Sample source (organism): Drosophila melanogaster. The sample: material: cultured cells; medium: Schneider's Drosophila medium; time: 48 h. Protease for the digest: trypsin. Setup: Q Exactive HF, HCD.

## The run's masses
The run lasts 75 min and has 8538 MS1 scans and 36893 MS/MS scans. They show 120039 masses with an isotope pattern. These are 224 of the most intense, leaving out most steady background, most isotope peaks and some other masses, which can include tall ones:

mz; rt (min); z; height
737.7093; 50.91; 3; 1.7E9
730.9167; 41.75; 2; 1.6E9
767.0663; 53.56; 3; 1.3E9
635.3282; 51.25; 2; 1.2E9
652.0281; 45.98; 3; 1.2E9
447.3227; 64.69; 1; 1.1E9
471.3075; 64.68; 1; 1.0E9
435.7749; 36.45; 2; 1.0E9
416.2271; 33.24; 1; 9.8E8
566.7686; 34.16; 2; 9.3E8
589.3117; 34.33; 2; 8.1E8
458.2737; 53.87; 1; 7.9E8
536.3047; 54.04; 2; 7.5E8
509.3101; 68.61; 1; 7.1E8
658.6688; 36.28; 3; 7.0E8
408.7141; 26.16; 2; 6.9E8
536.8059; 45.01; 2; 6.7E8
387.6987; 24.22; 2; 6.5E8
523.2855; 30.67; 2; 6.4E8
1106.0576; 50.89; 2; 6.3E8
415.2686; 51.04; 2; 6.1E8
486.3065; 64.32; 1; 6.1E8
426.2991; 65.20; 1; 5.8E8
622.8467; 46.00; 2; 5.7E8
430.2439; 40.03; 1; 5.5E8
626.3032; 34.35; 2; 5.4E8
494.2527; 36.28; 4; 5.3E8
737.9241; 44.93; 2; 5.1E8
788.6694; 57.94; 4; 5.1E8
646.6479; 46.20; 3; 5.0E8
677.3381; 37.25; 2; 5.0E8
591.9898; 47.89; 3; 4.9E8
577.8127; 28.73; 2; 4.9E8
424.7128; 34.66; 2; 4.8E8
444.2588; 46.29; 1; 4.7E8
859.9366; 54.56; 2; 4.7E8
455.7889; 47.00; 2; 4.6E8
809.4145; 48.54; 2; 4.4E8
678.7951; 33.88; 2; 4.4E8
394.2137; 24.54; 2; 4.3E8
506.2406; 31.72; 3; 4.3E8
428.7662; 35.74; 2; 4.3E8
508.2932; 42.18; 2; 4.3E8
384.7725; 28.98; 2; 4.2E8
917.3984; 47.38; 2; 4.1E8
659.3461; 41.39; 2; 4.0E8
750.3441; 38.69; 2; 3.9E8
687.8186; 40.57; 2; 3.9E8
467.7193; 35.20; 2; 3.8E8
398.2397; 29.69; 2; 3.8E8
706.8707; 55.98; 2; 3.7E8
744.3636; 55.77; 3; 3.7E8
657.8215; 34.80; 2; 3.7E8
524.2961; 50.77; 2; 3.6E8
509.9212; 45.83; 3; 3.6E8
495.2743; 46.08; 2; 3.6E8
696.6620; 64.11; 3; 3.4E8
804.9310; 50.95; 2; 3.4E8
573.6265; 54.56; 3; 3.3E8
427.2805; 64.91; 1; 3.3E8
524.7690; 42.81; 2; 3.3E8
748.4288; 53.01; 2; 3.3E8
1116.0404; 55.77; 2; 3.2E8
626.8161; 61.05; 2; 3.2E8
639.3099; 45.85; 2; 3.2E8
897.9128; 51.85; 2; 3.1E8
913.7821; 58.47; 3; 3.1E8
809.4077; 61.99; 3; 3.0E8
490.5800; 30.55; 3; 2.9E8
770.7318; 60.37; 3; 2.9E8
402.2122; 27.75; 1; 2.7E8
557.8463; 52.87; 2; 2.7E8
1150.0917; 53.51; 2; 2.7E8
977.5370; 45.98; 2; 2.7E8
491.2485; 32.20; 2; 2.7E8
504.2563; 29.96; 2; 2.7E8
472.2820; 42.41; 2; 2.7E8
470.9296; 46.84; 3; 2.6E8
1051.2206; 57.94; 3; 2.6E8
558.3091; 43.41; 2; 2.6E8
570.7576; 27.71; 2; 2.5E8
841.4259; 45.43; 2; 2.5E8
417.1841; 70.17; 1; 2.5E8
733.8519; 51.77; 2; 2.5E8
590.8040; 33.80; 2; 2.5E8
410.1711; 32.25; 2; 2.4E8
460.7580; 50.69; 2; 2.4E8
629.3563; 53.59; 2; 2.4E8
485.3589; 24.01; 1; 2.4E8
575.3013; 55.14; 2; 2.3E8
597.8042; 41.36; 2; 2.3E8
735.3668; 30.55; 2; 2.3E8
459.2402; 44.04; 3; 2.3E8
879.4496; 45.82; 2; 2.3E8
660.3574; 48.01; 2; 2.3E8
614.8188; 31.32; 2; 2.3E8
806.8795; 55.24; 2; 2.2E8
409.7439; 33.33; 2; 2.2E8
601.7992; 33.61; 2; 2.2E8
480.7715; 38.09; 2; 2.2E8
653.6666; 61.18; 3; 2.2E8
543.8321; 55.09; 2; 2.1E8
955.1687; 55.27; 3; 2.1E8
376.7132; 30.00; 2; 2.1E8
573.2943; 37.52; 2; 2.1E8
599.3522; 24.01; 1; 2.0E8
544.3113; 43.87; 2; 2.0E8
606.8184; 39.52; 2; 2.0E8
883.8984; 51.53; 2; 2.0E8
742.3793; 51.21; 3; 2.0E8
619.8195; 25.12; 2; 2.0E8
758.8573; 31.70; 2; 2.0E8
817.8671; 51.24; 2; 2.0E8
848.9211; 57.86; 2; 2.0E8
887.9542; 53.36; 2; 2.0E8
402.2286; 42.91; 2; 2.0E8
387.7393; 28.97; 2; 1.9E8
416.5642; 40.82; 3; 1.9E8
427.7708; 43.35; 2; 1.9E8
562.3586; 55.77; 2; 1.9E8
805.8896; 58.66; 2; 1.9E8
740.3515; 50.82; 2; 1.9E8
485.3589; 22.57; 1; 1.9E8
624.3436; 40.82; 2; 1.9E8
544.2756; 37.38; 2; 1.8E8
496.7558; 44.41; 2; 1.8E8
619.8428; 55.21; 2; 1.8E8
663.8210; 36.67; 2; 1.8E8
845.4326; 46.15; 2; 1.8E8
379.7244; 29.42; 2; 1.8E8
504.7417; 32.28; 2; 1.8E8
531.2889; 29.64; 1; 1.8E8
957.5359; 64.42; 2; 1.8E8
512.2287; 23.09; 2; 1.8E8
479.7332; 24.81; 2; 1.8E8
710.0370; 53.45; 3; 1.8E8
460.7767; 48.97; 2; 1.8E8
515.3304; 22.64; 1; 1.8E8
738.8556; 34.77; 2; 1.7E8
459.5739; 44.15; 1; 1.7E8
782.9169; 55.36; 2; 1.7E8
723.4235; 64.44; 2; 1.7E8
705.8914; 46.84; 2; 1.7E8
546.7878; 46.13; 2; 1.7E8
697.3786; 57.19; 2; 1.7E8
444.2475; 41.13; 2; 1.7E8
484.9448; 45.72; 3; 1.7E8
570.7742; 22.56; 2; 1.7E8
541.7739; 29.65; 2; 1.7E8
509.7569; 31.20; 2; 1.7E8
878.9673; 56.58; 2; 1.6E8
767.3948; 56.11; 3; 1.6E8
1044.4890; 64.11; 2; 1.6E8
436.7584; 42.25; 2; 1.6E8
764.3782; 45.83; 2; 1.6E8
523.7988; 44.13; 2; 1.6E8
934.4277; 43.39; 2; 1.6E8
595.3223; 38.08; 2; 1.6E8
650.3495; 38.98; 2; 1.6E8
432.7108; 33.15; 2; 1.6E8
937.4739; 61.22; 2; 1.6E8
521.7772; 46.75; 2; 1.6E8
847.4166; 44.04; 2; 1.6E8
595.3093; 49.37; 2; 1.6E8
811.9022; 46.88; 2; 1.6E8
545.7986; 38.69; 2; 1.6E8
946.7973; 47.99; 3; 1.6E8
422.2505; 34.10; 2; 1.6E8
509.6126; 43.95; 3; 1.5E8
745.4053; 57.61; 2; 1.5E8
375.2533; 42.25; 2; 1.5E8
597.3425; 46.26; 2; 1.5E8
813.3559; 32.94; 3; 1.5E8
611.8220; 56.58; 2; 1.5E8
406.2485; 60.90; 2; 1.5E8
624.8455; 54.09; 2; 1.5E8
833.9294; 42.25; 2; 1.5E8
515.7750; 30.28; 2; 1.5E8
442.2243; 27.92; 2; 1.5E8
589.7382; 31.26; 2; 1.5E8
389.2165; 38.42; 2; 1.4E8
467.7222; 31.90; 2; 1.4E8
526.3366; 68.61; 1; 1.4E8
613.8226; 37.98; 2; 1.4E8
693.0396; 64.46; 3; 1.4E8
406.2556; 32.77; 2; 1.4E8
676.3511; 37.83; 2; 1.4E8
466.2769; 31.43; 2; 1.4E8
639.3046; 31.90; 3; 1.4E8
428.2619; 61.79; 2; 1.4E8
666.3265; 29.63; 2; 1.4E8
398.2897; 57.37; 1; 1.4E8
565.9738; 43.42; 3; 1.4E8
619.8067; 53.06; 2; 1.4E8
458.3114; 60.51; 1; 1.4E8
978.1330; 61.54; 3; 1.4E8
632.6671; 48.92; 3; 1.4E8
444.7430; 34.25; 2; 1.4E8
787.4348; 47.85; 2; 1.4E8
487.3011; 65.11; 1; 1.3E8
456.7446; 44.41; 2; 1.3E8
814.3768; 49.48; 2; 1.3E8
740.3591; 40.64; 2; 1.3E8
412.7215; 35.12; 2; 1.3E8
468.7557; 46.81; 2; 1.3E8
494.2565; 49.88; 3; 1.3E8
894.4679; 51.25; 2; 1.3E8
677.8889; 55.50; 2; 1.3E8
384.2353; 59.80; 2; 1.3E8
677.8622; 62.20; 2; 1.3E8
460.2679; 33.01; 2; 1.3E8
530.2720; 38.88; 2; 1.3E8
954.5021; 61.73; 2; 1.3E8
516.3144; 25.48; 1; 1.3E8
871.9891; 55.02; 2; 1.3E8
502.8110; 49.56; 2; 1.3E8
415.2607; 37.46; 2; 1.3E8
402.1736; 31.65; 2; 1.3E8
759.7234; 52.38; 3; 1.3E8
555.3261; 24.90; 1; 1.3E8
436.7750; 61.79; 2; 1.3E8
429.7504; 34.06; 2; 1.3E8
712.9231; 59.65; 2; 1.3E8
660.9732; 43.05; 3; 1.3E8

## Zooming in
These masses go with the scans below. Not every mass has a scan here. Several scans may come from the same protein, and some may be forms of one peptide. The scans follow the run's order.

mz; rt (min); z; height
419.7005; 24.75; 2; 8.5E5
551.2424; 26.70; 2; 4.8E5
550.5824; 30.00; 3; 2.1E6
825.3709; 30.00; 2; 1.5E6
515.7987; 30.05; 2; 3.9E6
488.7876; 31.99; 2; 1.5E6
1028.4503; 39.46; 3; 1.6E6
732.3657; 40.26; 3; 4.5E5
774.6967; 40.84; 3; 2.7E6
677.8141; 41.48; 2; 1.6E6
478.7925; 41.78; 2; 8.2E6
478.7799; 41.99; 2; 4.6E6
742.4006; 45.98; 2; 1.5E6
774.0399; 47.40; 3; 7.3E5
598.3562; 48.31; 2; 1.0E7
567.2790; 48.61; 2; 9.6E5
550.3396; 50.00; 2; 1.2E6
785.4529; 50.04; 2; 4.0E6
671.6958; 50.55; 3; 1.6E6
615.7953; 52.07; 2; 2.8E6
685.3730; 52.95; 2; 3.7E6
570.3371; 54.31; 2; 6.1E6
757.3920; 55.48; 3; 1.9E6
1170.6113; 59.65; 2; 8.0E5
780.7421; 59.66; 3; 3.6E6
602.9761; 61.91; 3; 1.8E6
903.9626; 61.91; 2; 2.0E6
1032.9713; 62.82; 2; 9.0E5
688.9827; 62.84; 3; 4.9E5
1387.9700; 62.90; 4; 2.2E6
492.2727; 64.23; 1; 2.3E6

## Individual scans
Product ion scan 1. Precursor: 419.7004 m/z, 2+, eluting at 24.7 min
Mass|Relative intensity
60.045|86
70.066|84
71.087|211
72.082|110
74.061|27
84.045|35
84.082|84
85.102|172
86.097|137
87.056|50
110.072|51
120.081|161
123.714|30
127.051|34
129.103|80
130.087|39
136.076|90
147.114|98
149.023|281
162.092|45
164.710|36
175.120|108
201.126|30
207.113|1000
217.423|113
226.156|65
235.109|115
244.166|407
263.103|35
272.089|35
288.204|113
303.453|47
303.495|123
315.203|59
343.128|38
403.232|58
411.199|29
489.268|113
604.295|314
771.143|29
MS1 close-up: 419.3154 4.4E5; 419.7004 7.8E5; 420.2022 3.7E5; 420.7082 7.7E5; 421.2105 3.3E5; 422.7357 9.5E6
Peak assignments: 147.114 = y1, 244.166 = y2, 315.203 = y3, 489.268 = y5, 604.295 = y6, 235.109 = b2, 129.103 = y1-H2O, 130.087 = y1-NH3, 226.156 = y2-H2O, 60.045 = a1, 207.113 = a2, 263.103 = int(FD), 70.066 = imm. P, 84.082 = imm. K-NH3, 120.081 = imm. F
Possible peptides:
- SFDSSAPK, 99%
Source protein: Nopp140, isoform E (Nopp140, M9PFZ1)

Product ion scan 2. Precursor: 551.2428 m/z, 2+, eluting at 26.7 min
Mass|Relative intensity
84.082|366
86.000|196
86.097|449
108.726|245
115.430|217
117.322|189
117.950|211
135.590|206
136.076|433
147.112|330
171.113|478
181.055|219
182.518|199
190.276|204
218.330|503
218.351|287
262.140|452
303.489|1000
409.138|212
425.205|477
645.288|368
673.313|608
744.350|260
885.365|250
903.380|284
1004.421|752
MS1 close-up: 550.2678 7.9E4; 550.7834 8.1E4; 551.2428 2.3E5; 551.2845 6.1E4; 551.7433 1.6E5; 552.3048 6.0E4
Peak assignments: 147.112 = y1, 262.140 = y2, 425.205 = y3, 645.288 = y5, 903.380 = y7, 1004.421 = y8, 885.365 = y7-H2O, 171.113 = a2, 84.082 = imm. K-NH3, 136.076 = imm. Y
Possible peptides:
- PTEEGYYDK, 99%
Source protein: Phosphoacetylglucosamine mutase (nst, Q9VTZ4)

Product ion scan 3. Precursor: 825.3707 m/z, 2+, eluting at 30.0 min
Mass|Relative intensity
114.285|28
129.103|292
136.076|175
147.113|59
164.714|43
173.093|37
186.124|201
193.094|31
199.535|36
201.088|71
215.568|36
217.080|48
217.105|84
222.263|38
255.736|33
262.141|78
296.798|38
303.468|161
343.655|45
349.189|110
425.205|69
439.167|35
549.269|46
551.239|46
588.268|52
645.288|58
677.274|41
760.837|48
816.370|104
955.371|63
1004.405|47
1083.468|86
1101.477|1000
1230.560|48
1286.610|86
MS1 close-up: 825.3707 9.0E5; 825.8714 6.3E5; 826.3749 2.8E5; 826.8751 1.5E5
Against scan 2, this peptide measures about 548.26 Da heavier. Recurring here: that scan's y1, y2, y3 and y5.
Peak assignments: 147.113 = y1, 262.141 = y2, 425.205 = y3, 588.268 = y4, 645.288 = y5, 1101.477 = y9, 551.239 = y9++, 1286.610 = y11, 201.088 = b2, 549.269 = b5, 129.103 = y1-H2O, 1083.468 = y9-H2O, 173.093 = a2, 816.370 = precursor-H2O++, 186.124 = int(GK), 349.189 = int(YGK), 136.076 = imm. Y
Possible peptides:
- EAYGKPTEEGYYDK, 99%
Source protein: Phosphoacetylglucosamine mutase (nst, Q9VTZ4)

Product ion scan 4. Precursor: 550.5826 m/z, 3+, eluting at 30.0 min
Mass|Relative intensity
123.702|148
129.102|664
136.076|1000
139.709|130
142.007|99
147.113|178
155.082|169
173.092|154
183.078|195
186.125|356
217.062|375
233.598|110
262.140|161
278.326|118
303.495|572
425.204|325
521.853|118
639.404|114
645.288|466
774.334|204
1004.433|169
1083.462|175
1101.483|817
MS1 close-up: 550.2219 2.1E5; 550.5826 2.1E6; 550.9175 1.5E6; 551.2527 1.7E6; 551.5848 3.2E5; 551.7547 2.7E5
The same neutral mass as scan 3, in a different charge state and at about the same time. Shared peaks include that scan's y1, y2, y3, y5 and y9.
Peak assignments: 147.113 = y1, 262.140 = y2, 425.204 = y3, 645.288 = y5, 774.334 = y6, 1004.433 = y8, 1101.483 = y9, 129.102 = y1-H2O, 1083.462 = y9-H2O, 183.078 = b2-H2O, 173.092 = a2, 186.125 = int(GK), 136.076 = imm. Y
Possible peptides:
- EAYGKPTEEGYYDK, 99%
Source protein: Phosphoacetylglucosamine mutase (nst, Q9VTZ4)

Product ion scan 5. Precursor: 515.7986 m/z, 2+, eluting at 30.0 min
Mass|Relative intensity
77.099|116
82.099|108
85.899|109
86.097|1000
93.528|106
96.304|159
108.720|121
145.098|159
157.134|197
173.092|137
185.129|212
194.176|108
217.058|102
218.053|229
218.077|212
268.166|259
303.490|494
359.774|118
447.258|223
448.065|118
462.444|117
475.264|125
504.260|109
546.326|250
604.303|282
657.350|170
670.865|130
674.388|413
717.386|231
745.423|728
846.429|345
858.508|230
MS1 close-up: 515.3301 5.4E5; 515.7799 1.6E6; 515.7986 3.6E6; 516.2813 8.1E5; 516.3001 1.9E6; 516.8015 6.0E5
Peak assignments: 447.258 = y4, 546.326 = y5, 674.388 = y6, 745.423 = y7, 858.508 = y8, 173.092 = b2, 268.166 = b3-H2O, 145.098 = a2, 86.097 = imm. L/I
Possible peptides:
- ATIAQVAQTK, 99%
Source protein: Phosphoacetylglucosamine mutase (nst, Q9VTZ4)
Likely interfering peptide: LAEIETAQR, charge 2, m/z 515.78; its peaks: 185.129 = b2, 475.264 = y4, 604.303 = y5, 657.350 = b6, 846.429 = y7

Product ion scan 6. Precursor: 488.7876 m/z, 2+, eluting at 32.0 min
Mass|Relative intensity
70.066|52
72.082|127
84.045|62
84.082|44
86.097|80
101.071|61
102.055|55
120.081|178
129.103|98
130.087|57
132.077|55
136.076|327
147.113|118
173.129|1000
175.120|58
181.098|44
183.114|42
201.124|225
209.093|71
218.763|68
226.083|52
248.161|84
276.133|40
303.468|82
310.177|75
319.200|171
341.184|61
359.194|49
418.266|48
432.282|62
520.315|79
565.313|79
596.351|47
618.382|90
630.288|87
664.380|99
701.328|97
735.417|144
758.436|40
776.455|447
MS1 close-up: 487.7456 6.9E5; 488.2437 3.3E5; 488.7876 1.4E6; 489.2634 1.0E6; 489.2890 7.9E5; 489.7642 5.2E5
Peak assignments: 147.113 = y1, 248.161 = y2, 319.200 = y3, 418.266 = y4, 618.382 = y6, 776.455 = y8, 201.124 = b2, 359.194 = b4, 129.103 = y1-H2O, 130.087 = y1-NH3, 758.436 = y8-H2O, 183.114 = b2-H2O, 341.184 = b4-H2O, 173.129 = a2, 72.082 = imm. V, 84.082 = imm. K-NH3, 86.097 = imm. L/I
Possible peptides:
- TVSASLVATK, 99%
Source protein: Ketimine reductase mu-crystallin (Dmel\CG4872, Q8SY58)

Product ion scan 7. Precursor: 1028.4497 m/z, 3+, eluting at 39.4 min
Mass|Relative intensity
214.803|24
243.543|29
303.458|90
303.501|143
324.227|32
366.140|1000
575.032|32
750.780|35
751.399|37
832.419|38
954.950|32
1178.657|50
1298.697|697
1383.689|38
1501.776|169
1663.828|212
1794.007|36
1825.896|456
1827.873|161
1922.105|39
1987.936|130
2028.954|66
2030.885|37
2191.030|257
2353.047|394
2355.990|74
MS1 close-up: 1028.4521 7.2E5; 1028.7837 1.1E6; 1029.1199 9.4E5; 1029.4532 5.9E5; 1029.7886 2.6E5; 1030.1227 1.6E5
Peak assignments: no ion series assigned
Possible peptides: unassigned

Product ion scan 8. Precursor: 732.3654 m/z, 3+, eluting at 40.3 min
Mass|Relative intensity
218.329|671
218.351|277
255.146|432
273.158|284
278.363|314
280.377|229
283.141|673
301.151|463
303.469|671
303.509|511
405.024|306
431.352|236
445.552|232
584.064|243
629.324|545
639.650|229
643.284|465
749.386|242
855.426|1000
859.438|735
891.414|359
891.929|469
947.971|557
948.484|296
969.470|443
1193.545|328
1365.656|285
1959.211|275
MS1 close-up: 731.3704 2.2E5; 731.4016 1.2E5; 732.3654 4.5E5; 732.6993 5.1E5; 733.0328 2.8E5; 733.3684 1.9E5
Peak assignments: 629.324 = y6, 855.426 = y8, 969.470 = y9, 1193.545 = y11, 1365.656 = y13, 891.414 = y17++, 947.971 = y18++, 301.151 = b4, 283.141 = b4-H2O, 273.158 = a4
Possible peptides:
- GGSVIGVM[Oxidation]ITASHNPEPDNGVK, 90%
Source protein: Phosphoacetylglucosamine mutase (nst, Q9VTZ4)

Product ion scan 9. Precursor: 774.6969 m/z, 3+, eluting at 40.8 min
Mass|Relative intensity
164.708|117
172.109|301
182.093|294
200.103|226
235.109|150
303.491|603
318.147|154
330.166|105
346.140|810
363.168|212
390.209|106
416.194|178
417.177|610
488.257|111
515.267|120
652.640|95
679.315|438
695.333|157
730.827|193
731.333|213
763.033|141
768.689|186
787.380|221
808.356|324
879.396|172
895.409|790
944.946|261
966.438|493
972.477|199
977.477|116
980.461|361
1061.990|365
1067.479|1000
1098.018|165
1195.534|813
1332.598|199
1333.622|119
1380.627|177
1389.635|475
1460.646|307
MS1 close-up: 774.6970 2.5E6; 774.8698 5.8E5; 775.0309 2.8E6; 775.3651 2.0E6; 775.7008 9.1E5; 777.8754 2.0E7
Peak assignments: no ion series assigned
Possible peptides: unknown

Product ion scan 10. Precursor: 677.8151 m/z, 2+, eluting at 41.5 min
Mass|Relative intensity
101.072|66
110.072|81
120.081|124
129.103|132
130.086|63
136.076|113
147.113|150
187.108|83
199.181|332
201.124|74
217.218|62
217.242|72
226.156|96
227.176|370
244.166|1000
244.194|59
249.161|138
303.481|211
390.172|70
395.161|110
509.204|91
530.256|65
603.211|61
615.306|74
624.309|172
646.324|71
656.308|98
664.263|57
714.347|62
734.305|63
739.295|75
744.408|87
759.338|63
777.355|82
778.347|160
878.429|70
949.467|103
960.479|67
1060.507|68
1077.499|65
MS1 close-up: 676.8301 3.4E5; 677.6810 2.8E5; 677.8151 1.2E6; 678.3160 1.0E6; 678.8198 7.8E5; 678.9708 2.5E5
Peak assignments: no ion series assigned
Possible peptides: no peptide assigned

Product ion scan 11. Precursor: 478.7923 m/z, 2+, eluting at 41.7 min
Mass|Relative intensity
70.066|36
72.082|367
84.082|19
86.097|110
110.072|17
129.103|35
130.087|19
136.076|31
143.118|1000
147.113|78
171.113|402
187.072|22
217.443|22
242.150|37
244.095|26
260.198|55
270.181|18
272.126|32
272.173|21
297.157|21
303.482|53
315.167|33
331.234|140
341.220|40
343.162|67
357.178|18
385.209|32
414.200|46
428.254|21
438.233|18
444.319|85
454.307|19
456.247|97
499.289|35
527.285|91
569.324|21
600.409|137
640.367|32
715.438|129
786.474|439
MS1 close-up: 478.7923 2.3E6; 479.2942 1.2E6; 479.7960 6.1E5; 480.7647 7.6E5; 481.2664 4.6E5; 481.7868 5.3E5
Peak assignments: 147.113 = y1, 260.198 = y2, 331.234 = y3, 444.319 = y4, 600.409 = y6, 715.438 = y7, 786.474 = y8, 171.113 = b2, 242.150 = b3, 357.178 = b4, 414.200 = b5, 129.103 = y1-H2O, 130.087 = y1-NH3, 143.118 = a2, 187.072 = int(AD), 244.095 = int(ADG), 270.181 = int(GVI), 272.126 = int(DGV), 341.220 = int(GVIA), 343.162 = int(VADG), 385.209 = int(DGVI), 72.082 = imm. V, 84.082 = imm. K-NH3, 86.097 = imm. L/I
Possible peptides:
- AVADGVIALK, 99%
Source protein: Phosphoacetylglucosamine mutase (nst, Q9VTZ4)

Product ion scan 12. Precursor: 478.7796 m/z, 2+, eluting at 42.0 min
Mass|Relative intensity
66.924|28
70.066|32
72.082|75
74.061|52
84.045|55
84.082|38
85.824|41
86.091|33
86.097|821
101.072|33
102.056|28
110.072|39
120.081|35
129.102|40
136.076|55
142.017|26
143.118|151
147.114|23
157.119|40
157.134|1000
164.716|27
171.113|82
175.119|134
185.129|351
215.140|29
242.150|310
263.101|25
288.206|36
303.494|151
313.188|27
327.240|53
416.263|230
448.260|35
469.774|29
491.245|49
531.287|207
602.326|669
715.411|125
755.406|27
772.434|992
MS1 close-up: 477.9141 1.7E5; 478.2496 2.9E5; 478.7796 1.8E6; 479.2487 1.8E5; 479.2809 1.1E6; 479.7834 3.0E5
Peak assignments: 175.119 = y1, 288.206 = y2, 416.263 = y3, 531.287 = y4, 602.326 = y5, 715.411 = y6, 772.434 = y7, 185.129 = b2, 242.150 = b3, 755.406 = y7-NH3, 157.134 = a2, 469.774 = precursor-H2O++, 143.118 = int(LG-CO), 171.113 = int(LG), 84.045 = imm. Q-NH3, 86.097 = imm. L/I, 101.072 = imm. Q
Possible peptides:
- ALGLADQLR, 99%
Source protein: Ketimine reductase mu-crystallin (Dmel\CG4872, Q8SY58)

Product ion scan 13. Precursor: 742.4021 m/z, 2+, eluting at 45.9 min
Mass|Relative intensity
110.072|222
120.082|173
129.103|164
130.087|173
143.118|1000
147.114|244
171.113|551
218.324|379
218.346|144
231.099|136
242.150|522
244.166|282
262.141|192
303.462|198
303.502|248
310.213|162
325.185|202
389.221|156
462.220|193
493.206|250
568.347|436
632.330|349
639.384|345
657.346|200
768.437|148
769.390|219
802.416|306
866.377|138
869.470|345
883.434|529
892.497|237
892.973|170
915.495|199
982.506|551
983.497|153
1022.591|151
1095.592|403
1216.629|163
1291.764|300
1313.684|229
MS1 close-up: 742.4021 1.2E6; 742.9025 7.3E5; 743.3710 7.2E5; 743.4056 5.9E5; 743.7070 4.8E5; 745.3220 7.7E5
Peak assignments: 147.114 = y1, 262.141 = y2, 462.220 = y4, 632.330 = y6, 769.390 = y7, 883.434 = y8, 982.506 = y9, 1095.592 = y10, 1313.684 = y12, 657.346 = y12++, 171.113 = b2, 242.150 = b3, 389.221 = b4, 1022.591 = b10, 129.103 = y1-H2O, 130.087 = y1-NH3, 143.118 = a2, 110.072 = imm. H, 120.082 = imm. F
Possible peptides:
- GIAFLVNHGIAEDK, 99%
Source protein: LD12611p (CG5340, Q86B83)

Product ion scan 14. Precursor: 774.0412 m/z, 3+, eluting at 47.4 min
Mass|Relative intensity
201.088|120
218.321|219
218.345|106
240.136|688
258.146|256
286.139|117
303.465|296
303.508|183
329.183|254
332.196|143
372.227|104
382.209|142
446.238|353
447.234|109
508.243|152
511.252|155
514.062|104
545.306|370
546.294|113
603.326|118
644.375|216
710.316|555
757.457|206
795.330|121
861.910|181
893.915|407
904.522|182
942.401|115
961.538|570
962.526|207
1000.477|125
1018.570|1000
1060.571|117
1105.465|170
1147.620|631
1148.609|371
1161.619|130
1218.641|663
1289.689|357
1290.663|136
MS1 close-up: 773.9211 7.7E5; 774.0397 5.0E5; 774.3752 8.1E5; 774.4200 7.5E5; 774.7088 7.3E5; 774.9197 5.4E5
Peak assignments: no ion series assigned
Possible peptides: no peptide assigned
Part of the spectrum fits: GTVAAEGGFLVVNGQK, charge 2, m/z 773.92; its peaks: 258.146 = b3, 329.183 = b4, 446.238 = y4, 545.306 = y5, 644.375 = y6, 757.457 = y7, 904.522 = y8, 1018.570 = y10, 1218.641 = y12, 1289.689 = y13

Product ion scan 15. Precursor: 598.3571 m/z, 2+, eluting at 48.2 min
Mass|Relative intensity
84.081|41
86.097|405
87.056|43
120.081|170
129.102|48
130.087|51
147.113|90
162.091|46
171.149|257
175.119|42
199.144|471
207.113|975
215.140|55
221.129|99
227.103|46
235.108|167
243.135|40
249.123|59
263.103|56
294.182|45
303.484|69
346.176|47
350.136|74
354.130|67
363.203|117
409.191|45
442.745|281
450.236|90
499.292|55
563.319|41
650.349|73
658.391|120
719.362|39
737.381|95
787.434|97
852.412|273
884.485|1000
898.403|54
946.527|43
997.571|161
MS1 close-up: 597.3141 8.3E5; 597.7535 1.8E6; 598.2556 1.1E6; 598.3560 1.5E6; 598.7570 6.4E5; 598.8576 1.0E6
Peak assignments: 175.119 = y1, 658.391 = y5, 787.434 = y6, 884.485 = y7, 442.745 = y7++, 997.571 = y8, 499.292 = y8++, 199.144 = b2, 171.149 = a2, 215.140 = int(EL-CO), 227.103 = int(PE), 243.135 = int(EL), 86.097 = imm. L/I
Possible peptides:
- VVIPEQELIR, 99%
Source protein: LD12611p (CG5340, Q86B83)

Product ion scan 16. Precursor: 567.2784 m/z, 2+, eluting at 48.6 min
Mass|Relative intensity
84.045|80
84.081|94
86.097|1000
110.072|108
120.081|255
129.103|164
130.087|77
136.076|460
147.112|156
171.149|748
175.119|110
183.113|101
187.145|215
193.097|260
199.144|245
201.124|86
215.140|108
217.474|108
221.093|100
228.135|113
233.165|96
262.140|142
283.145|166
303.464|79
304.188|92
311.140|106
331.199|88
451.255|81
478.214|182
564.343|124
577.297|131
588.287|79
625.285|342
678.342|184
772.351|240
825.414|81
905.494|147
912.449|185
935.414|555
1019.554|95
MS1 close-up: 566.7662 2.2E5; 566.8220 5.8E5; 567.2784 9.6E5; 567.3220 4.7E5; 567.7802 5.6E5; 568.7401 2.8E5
Peak assignments: 147.112 = y1, 262.140 = y2, 478.214 = y4, 625.285 = y5, 772.351 = y6, 935.414 = y7, 199.144 = b2, 129.103 = y1-H2O, 130.087 = y1-NH3, 171.149 = a2, 283.145 = int(YF-CO), 311.140 = int(YF), 84.081 = imm. K-NH3, 120.081 = imm. F, 136.076 = imm. Y
Possible peptides:
- VVYFFTDDK, 99%
Source protein: Phosphoacetylglucosamine mutase (nst, Q9VTZ4)

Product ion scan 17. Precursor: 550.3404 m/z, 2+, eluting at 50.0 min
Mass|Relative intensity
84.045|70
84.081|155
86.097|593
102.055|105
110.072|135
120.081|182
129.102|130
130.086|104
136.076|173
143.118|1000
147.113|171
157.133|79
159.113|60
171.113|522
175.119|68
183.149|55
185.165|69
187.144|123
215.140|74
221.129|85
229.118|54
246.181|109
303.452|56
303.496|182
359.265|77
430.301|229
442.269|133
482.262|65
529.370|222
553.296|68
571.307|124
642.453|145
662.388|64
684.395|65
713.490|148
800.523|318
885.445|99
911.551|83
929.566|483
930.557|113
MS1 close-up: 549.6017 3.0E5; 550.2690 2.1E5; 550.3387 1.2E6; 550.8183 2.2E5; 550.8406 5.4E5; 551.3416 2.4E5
Peak assignments: 147.113 = y1, 246.181 = y2, 359.265 = y3, 430.301 = y4, 529.370 = y5, 642.453 = y6, 713.490 = y7, 800.523 = y8, 929.566 = y9, 171.113 = b2, 571.307 = b6, 129.102 = y1-H2O, 130.086 = y1-NH3, 911.551 = y9-H2O, 553.296 = b6-H2O, 143.118 = a2, 229.118 = int(VE), 84.045 = imm. E-H2O, 84.081 = imm. K-NH3, 86.097 = imm. L/I, 102.055 = imm. E
Possible peptides:
- AVESALVAIVK, 99%
Source protein: Ketimine reductase mu-crystallin (Dmel\CG4872, Q8SY58)

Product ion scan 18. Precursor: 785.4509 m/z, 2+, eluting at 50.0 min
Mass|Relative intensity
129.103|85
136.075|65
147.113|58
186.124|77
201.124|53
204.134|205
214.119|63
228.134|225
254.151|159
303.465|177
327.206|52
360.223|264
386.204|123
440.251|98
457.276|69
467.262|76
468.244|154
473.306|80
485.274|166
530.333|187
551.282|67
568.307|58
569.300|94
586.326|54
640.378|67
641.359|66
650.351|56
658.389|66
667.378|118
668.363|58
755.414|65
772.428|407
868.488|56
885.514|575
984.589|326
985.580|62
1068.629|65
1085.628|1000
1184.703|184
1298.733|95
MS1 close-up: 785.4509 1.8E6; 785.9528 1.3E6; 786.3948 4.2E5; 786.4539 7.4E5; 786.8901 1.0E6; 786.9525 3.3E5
Peak assignments: 147.113 = y1, 204.134 = y2, 360.223 = y4, 473.306 = y5, 530.333 = y6, 658.389 = y7, 772.428 = y8, 885.514 = y9, 984.589 = y10, 1085.628 = y11, 1184.703 = y12, 1298.733 = y13, 386.204 = b4, 485.274 = b5, 586.326 = b6, 129.103 = y1-H2O, 186.124 = y2-H2O, 641.359 = y7-NH3, 755.414 = y8-NH3, 868.488 = y9-NH3, 254.151 = b3-H2O, 467.262 = b5-H2O, 468.244 = b5-NH3, 568.307 = b6-H2O, 569.300 = b6-NH3, 667.378 = b7-H2O, 668.363 = b7-NH3, 457.276 = a5, 201.124 = int(VT), 214.119 = int(NV), 228.134 = int(LN)
Possible peptides:
- GTLNVTVINQGIGVGK, 99%
Source protein: Phosphoacetylglucosamine mutase (nst, Q9VTZ4)

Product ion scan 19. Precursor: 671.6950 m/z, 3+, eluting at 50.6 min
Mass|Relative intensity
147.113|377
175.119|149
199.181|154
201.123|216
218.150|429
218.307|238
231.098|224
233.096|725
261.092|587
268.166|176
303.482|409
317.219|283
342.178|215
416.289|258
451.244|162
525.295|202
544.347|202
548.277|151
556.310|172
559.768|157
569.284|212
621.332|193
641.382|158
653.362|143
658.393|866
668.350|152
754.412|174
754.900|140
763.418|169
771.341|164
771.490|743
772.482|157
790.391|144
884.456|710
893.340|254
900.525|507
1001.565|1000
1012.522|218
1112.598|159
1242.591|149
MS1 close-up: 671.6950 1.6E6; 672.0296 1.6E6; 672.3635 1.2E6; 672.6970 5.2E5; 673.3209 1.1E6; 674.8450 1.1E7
Peak assignments: 147.113 = y1, 218.150 = y2, 317.219 = y3, 416.289 = y4, 544.347 = y5, 658.393 = y6, 900.525 = y8, 1001.565 = y9, 763.418 = y14++, 261.092 = b2, 884.456 = b8, 1012.522 = b9, 1242.591 = b11, 201.123 = y2-NH3, 1112.598 = y10-NH3, 556.310 = y10-H2O++, 754.412 = y14-H2O++, 754.900 = y14-NH3++, 548.277 = b10-H2O++, 790.391 = b14-H2O++, 233.096 = a2, 231.098 = int(TE), 342.178 = int(NQV)
Possible peptides:
- VC[+58.0055]VKPEGLQTEINQVVAK, 90%
Source protein: Phosphoacetylglucosamine mutase (nst, Q9VTZ4)

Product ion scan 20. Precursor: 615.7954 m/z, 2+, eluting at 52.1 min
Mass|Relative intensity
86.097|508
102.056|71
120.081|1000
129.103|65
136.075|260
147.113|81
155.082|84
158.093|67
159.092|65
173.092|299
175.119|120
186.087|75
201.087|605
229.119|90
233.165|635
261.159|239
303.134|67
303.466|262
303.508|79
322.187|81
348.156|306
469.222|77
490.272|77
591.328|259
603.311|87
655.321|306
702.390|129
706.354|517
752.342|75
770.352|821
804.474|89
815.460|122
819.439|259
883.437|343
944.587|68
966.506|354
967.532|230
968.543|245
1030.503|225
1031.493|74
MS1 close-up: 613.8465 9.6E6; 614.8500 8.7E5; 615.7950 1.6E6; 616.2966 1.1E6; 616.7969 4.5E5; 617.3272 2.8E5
Peak assignments: 175.119 = y1, 322.187 = y2, 469.222 = y3, 655.321 = y5, 770.352 = y6, 883.437 = y7, 1030.503 = y8, 201.087 = b2, 348.156 = b3, 158.093 = y1-NH3, 591.328 = y5-CH4SO, 706.354 = y6-CH4SO, 752.342 = y6-H2O, 819.439 = y7-CH4SO, 966.506 = y8-CH4SO, 173.092 = a2, 229.119 = int(LD), 233.165 = int(FL-CO), 261.159 = int(FL), 86.097 = imm. L/I, 102.056 = imm. E, 120.081 = imm. F
Possible peptides:
- AEFLDSVM[Oxidation]FR, 99%
Source protein: Phosphoacetylglucosamine mutase (nst, Q9VTZ4)

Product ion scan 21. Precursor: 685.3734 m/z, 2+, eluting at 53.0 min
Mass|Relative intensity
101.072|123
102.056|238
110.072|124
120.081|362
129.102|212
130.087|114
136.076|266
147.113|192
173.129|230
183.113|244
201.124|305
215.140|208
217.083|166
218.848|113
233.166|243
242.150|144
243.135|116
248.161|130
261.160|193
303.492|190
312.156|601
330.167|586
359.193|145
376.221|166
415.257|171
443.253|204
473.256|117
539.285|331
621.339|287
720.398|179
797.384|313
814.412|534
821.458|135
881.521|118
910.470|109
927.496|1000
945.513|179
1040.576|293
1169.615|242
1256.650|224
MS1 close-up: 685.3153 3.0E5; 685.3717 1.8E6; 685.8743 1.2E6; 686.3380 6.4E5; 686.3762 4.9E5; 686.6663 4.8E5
Peak assignments: 147.113 = y1, 248.161 = y2, 376.221 = y3, 539.285 = y4, 814.412 = y6, 927.496 = y7, 1040.576 = y8, 1169.615 = y9, 1256.650 = y10, 201.124 = b2, 330.167 = b3, 443.253 = b4, 129.102 = y1-H2O, 130.087 = y1-NH3, 359.193 = y3-NH3, 797.384 = y6-NH3, 910.470 = y7-NH3, 183.113 = b2-H2O, 312.156 = b3-H2O, 173.129 = a2, 415.257 = a4, 215.140 = int(EI-CO), 217.083 = int(SE), 242.150 = int(LQ), 243.135 = int(EI), 101.072 = imm. Q, 102.056 = imm. E, 120.081 = imm. F, 136.076 = imm. Y
Possible peptides:
- LSEILQFYQTK, 99%
Source protein: Nopp140, isoform E (Nopp140, M9PFZ1)

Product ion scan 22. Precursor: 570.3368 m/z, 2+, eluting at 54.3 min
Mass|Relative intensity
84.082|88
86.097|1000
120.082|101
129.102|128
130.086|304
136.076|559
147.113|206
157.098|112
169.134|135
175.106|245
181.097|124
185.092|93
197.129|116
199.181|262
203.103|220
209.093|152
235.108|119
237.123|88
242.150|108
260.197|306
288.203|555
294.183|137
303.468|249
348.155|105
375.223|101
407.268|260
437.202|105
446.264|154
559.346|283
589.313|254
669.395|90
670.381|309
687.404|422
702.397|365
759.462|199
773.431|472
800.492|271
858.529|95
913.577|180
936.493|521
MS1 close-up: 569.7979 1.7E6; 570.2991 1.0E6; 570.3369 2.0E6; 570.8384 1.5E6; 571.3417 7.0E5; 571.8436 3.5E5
Peak assignments: 147.113 = y1, 260.197 = y2, 375.223 = y3, 446.264 = y4, 559.346 = y5, 687.404 = y6, 800.492 = y7, 913.577 = y8, 129.102 = y1-H2O, 130.086 = y1-NH3, 669.395 = y6-H2O, 670.381 = y6-NH3, 209.093 = b2-H2O, 84.082 = imm. K-NH3, 86.097 = imm. L/I
Possible peptides:
- EPLIQLADLK, 99%
Source protein: Ketimine reductase mu-crystallin (Dmel\CG4872, Q8SY58)

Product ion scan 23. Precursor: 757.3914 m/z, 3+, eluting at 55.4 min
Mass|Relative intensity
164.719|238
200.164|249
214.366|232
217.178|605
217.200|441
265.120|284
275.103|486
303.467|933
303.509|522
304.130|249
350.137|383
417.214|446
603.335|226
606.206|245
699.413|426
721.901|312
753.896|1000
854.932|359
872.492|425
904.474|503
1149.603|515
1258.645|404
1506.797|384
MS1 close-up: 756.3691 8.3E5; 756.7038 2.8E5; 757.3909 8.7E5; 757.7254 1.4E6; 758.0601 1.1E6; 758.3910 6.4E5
Peak assignments: 603.335 = y6, 1149.603 = y10, 1506.797 = y13, 753.896 = y13++, 854.932 = y15++, 904.474 = y16++, 350.137 = b3, 275.103 = b2-H2O, 265.120 = a2
Possible peptides:
- EYGIVTTPM[Oxidation]LHYFVVAANTK, 90%
Source protein: Phosphoacetylglucosamine mutase (nst, Q9VTZ4)

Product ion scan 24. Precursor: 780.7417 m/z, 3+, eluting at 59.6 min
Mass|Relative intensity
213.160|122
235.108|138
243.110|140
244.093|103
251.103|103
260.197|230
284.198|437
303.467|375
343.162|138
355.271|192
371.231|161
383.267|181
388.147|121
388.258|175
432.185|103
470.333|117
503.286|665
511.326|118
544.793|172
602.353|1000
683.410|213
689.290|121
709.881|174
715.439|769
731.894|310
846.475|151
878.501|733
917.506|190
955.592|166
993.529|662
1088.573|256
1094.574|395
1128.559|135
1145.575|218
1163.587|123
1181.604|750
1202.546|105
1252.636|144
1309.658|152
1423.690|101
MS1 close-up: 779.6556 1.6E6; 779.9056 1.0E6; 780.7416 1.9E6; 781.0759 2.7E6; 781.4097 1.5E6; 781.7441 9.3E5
Peak assignments: 260.197 = y2, 388.258 = y3, 503.286 = y4, 602.353 = y5, 715.439 = y6, 878.501 = y7, 993.529 = y8, 1094.574 = y9, 1181.604 = y10, 1252.636 = y11, 1309.658 = y12, 1423.690 = y13, 284.198 = b3, 383.267 = b4, 511.326 = b5, 683.410 = b7, 846.475 = b8, 917.506 = b9, 1088.573 = b11, 371.231 = y3-NH3, 1163.587 = y10-H2O, 355.271 = a4, 213.160 = int(LV), 235.108 = int(AY), 243.110 = int(ANG), 244.093 = int(DQ), 343.162 = int(VDQ)
Possible peptides:
- LGLVQTAYANGASTDYIVDQLK, 99%
Source protein: Phosphoacetylglucosamine mutase (nst, Q9VTZ4)

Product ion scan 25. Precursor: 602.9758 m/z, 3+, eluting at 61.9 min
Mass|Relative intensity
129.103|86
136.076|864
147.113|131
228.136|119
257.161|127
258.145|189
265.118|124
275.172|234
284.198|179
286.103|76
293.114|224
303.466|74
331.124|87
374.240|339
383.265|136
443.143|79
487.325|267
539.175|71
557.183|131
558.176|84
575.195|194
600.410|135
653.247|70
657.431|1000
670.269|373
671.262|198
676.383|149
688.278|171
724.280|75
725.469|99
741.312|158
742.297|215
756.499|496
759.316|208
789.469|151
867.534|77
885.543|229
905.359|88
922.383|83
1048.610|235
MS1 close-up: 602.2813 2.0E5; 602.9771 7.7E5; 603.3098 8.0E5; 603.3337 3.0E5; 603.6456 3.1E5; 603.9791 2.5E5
Peak assignments: 147.113 = y1, 275.172 = y2, 374.240 = y3, 487.325 = y4, 600.410 = y5, 657.431 = y6, 756.499 = y7, 885.543 = y8, 1048.610 = y9, 575.195 = b5, 688.278 = b6, 759.316 = b7, 922.383 = b8, 129.103 = y1-H2O, 257.161 = y2-H2O, 258.145 = y2-NH3, 867.534 = y8-H2O, 443.143 = b4-H2O, 557.183 = b5-H2O, 670.269 = b6-H2O, 741.312 = b7-H2O, 742.297 = b7-NH3, 905.359 = b8-NH3, 228.136 = int(NL), 265.118 = int(YE-CO), 284.198 = int(GLL), 293.114 = int(YE), 331.124 = int(TDN), 383.265 = int(VGLL), 136.076 = imm. Y
Possible peptides:
- EDTDNLAYEVGLLVQK, 99%
Source protein: Phosphoacetylglucosamine mutase (nst, Q9VTZ4)

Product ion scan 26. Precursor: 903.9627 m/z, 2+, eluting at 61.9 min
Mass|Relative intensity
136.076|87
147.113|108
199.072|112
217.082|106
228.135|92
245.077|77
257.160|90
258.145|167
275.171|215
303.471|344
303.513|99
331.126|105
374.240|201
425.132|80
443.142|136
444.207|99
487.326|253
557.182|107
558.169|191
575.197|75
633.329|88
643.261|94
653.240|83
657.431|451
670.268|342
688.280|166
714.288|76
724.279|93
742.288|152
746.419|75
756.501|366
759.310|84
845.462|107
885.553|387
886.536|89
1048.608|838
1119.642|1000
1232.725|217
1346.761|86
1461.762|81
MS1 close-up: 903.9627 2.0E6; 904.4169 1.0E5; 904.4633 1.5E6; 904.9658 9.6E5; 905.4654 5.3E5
The same neutral mass as scan 25, in a different charge state and at about the same time. The peaks in common include scan 25's y1, y2, y3, y4, y6, y7, y8 and y9.
Peak assignments: 147.113 = y1, 275.171 = y2, 374.240 = y3, 487.326 = y4, 657.431 = y6, 756.501 = y7, 885.553 = y8, 1048.608 = y9, 1119.642 = y10, 1232.725 = y11, 1346.761 = y12, 245.077 = b2, 575.197 = b5, 688.280 = b6, 759.310 = b7, 257.160 = y2-H2O, 258.145 = y2-NH3, 443.142 = b4-H2O, 557.182 = b5-H2O, 558.169 = b5-NH3, 670.268 = b6-H2O, 742.288 = b7-NH3, 217.082 = a2, 228.135 = int(NL), 331.126 = int(TDN), 444.207 = int(TDNL), 136.076 = imm. Y
Possible peptides:
- EDTDNLAYEVGLLVQK, 99%
Source protein: Phosphoacetylglucosamine mutase (nst, Q9VTZ4)

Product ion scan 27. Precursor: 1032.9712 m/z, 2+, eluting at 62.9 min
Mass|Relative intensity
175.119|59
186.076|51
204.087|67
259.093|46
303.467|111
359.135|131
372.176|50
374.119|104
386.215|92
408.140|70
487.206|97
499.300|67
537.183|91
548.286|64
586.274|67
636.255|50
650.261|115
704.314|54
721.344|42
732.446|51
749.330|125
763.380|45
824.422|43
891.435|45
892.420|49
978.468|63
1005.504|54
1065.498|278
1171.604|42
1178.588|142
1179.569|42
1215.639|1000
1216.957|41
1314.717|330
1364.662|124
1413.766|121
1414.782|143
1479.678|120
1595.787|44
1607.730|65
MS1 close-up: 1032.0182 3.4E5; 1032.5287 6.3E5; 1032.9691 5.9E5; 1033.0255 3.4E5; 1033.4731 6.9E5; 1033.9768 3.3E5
Peak assignments: 175.119 = y1, 386.215 = y3, 499.300 = y4, 891.435 = y7, 978.468 = y8, 1065.498 = y9, 1178.588 = y10, 1364.662 = y11, 1479.678 = y12, 1607.730 = y13, 359.135 = b3
Possible peptides:
- GWDVQDWISSYNDLPNR, 99%
Source protein: Phosphoacetylglucosamine mutase (nst, Q9VTZ4)
Likely interfering peptide: YDEELVVPIIENTPFER, charge 2, m/z 1032.02; its peaks: 408.140 = b3, 537.183 = b4, 548.286 = y4, 763.380 = y6, 892.420 = y7, 1005.504 = y8, 1215.639 = y10, 1314.717 = y11

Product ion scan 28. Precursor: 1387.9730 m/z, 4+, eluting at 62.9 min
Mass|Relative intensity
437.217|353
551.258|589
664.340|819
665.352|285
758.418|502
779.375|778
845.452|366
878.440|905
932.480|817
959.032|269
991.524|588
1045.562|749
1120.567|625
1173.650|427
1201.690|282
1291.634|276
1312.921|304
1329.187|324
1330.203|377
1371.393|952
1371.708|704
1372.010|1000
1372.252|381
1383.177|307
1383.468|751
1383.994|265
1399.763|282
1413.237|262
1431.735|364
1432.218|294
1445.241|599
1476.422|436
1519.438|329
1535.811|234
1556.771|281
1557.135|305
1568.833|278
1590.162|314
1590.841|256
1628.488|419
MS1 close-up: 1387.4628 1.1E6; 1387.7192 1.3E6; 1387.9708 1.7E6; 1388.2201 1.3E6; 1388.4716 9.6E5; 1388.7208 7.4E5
Peak assignments: no ion series assigned
Possible peptides: unknown

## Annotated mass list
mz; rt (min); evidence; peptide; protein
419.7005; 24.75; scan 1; SFDSSAPK; Nopp140
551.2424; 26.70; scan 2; PTEEGYYDK; nst
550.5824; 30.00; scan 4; EAYGKPTEEGYYDK; nst
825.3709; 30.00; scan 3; EAYGKPTEEGYYDK; nst
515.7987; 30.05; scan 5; ATIAQVAQTK; nst
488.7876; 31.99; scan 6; TVSASLVATK; Ketimine reductase mu-crystallin (Q8SY58)
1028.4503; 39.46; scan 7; no label; -
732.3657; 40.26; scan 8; GGSVIGVM[Oxidation]ITASHNPEPDNGVK; nst
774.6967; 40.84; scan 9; no label; -
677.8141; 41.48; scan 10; no label; -
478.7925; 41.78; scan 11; AVADGVIALK; nst
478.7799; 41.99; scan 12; ALGLADQLR; Ketimine reductase mu-crystallin (Q8SY58)
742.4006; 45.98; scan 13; GIAFLVNHGIAEDK; LD12611p (Q86B83)
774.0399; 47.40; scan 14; no label; -
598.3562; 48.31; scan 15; VVIPEQELIR; LD12611p (Q86B83)
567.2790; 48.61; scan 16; VVYFFTDDK; nst
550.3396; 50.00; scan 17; AVESALVAIVK; Ketimine reductase mu-crystallin (Q8SY58)
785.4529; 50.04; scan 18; GTLNVTVINQGIGVGK; nst
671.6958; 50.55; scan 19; VC[+58.0055]VKPEGLQTEINQVVAK; nst
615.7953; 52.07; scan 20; AEFLDSVM[Oxidation]FR; nst
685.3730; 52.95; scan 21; LSEILQFYQTK; Nopp140
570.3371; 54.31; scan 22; EPLIQLADLK; Ketimine reductase mu-crystallin (Q8SY58)
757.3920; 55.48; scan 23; EYGIVTTPM[Oxidation]LHYFVVAANTK; nst
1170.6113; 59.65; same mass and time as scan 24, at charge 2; LGLVQTAYANGASTDYIVDQLK; nst
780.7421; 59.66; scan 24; LGLVQTAYANGASTDYIVDQLK; nst
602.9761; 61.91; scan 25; EDTDNLAYEVGLLVQK; nst
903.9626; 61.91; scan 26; EDTDNLAYEVGLLVQK; nst
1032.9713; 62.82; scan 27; GWDVQDWISSYNDLPNR; nst
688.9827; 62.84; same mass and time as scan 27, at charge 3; GWDVQDWISSYNDLPNR; nst
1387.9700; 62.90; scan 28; no label; -
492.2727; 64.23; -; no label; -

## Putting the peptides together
- Scans 1 and 21: 2 peptides of Nopp140, isoform E (Nopp140, M9PFZ1). These scans cover residues 43-53 and 757-764 of its 773 residues.
- Scans 2, 3, 4, 5, 8, 11, 16, 18, 19, 20, 23, 24, 25, 26 and 27: 13 peptides of Phosphoacetylglucosamine mutase (nst, Q9VTZ4). These scans cover residues 35-44, 57-78, 143-152, 157-190, 234-249, 289-297, 329-350, 392-401, 436-452, 472-489 and 516-531 of its 549 residues.
- Scans 6, 12, 17 and 22: 4 peptides of Ketimine reductase mu-crystallin (Dmel\CG4872, Q8SY58). These scans cover residues 26-36, 142-151, 205-213 and 248-257 of its 355 residues.
- Scans 13 and 15: 2 peptides of LD12611p (CG5340, Q86B83). These scans cover residues 48-61 and 266-275 of its 331 residues.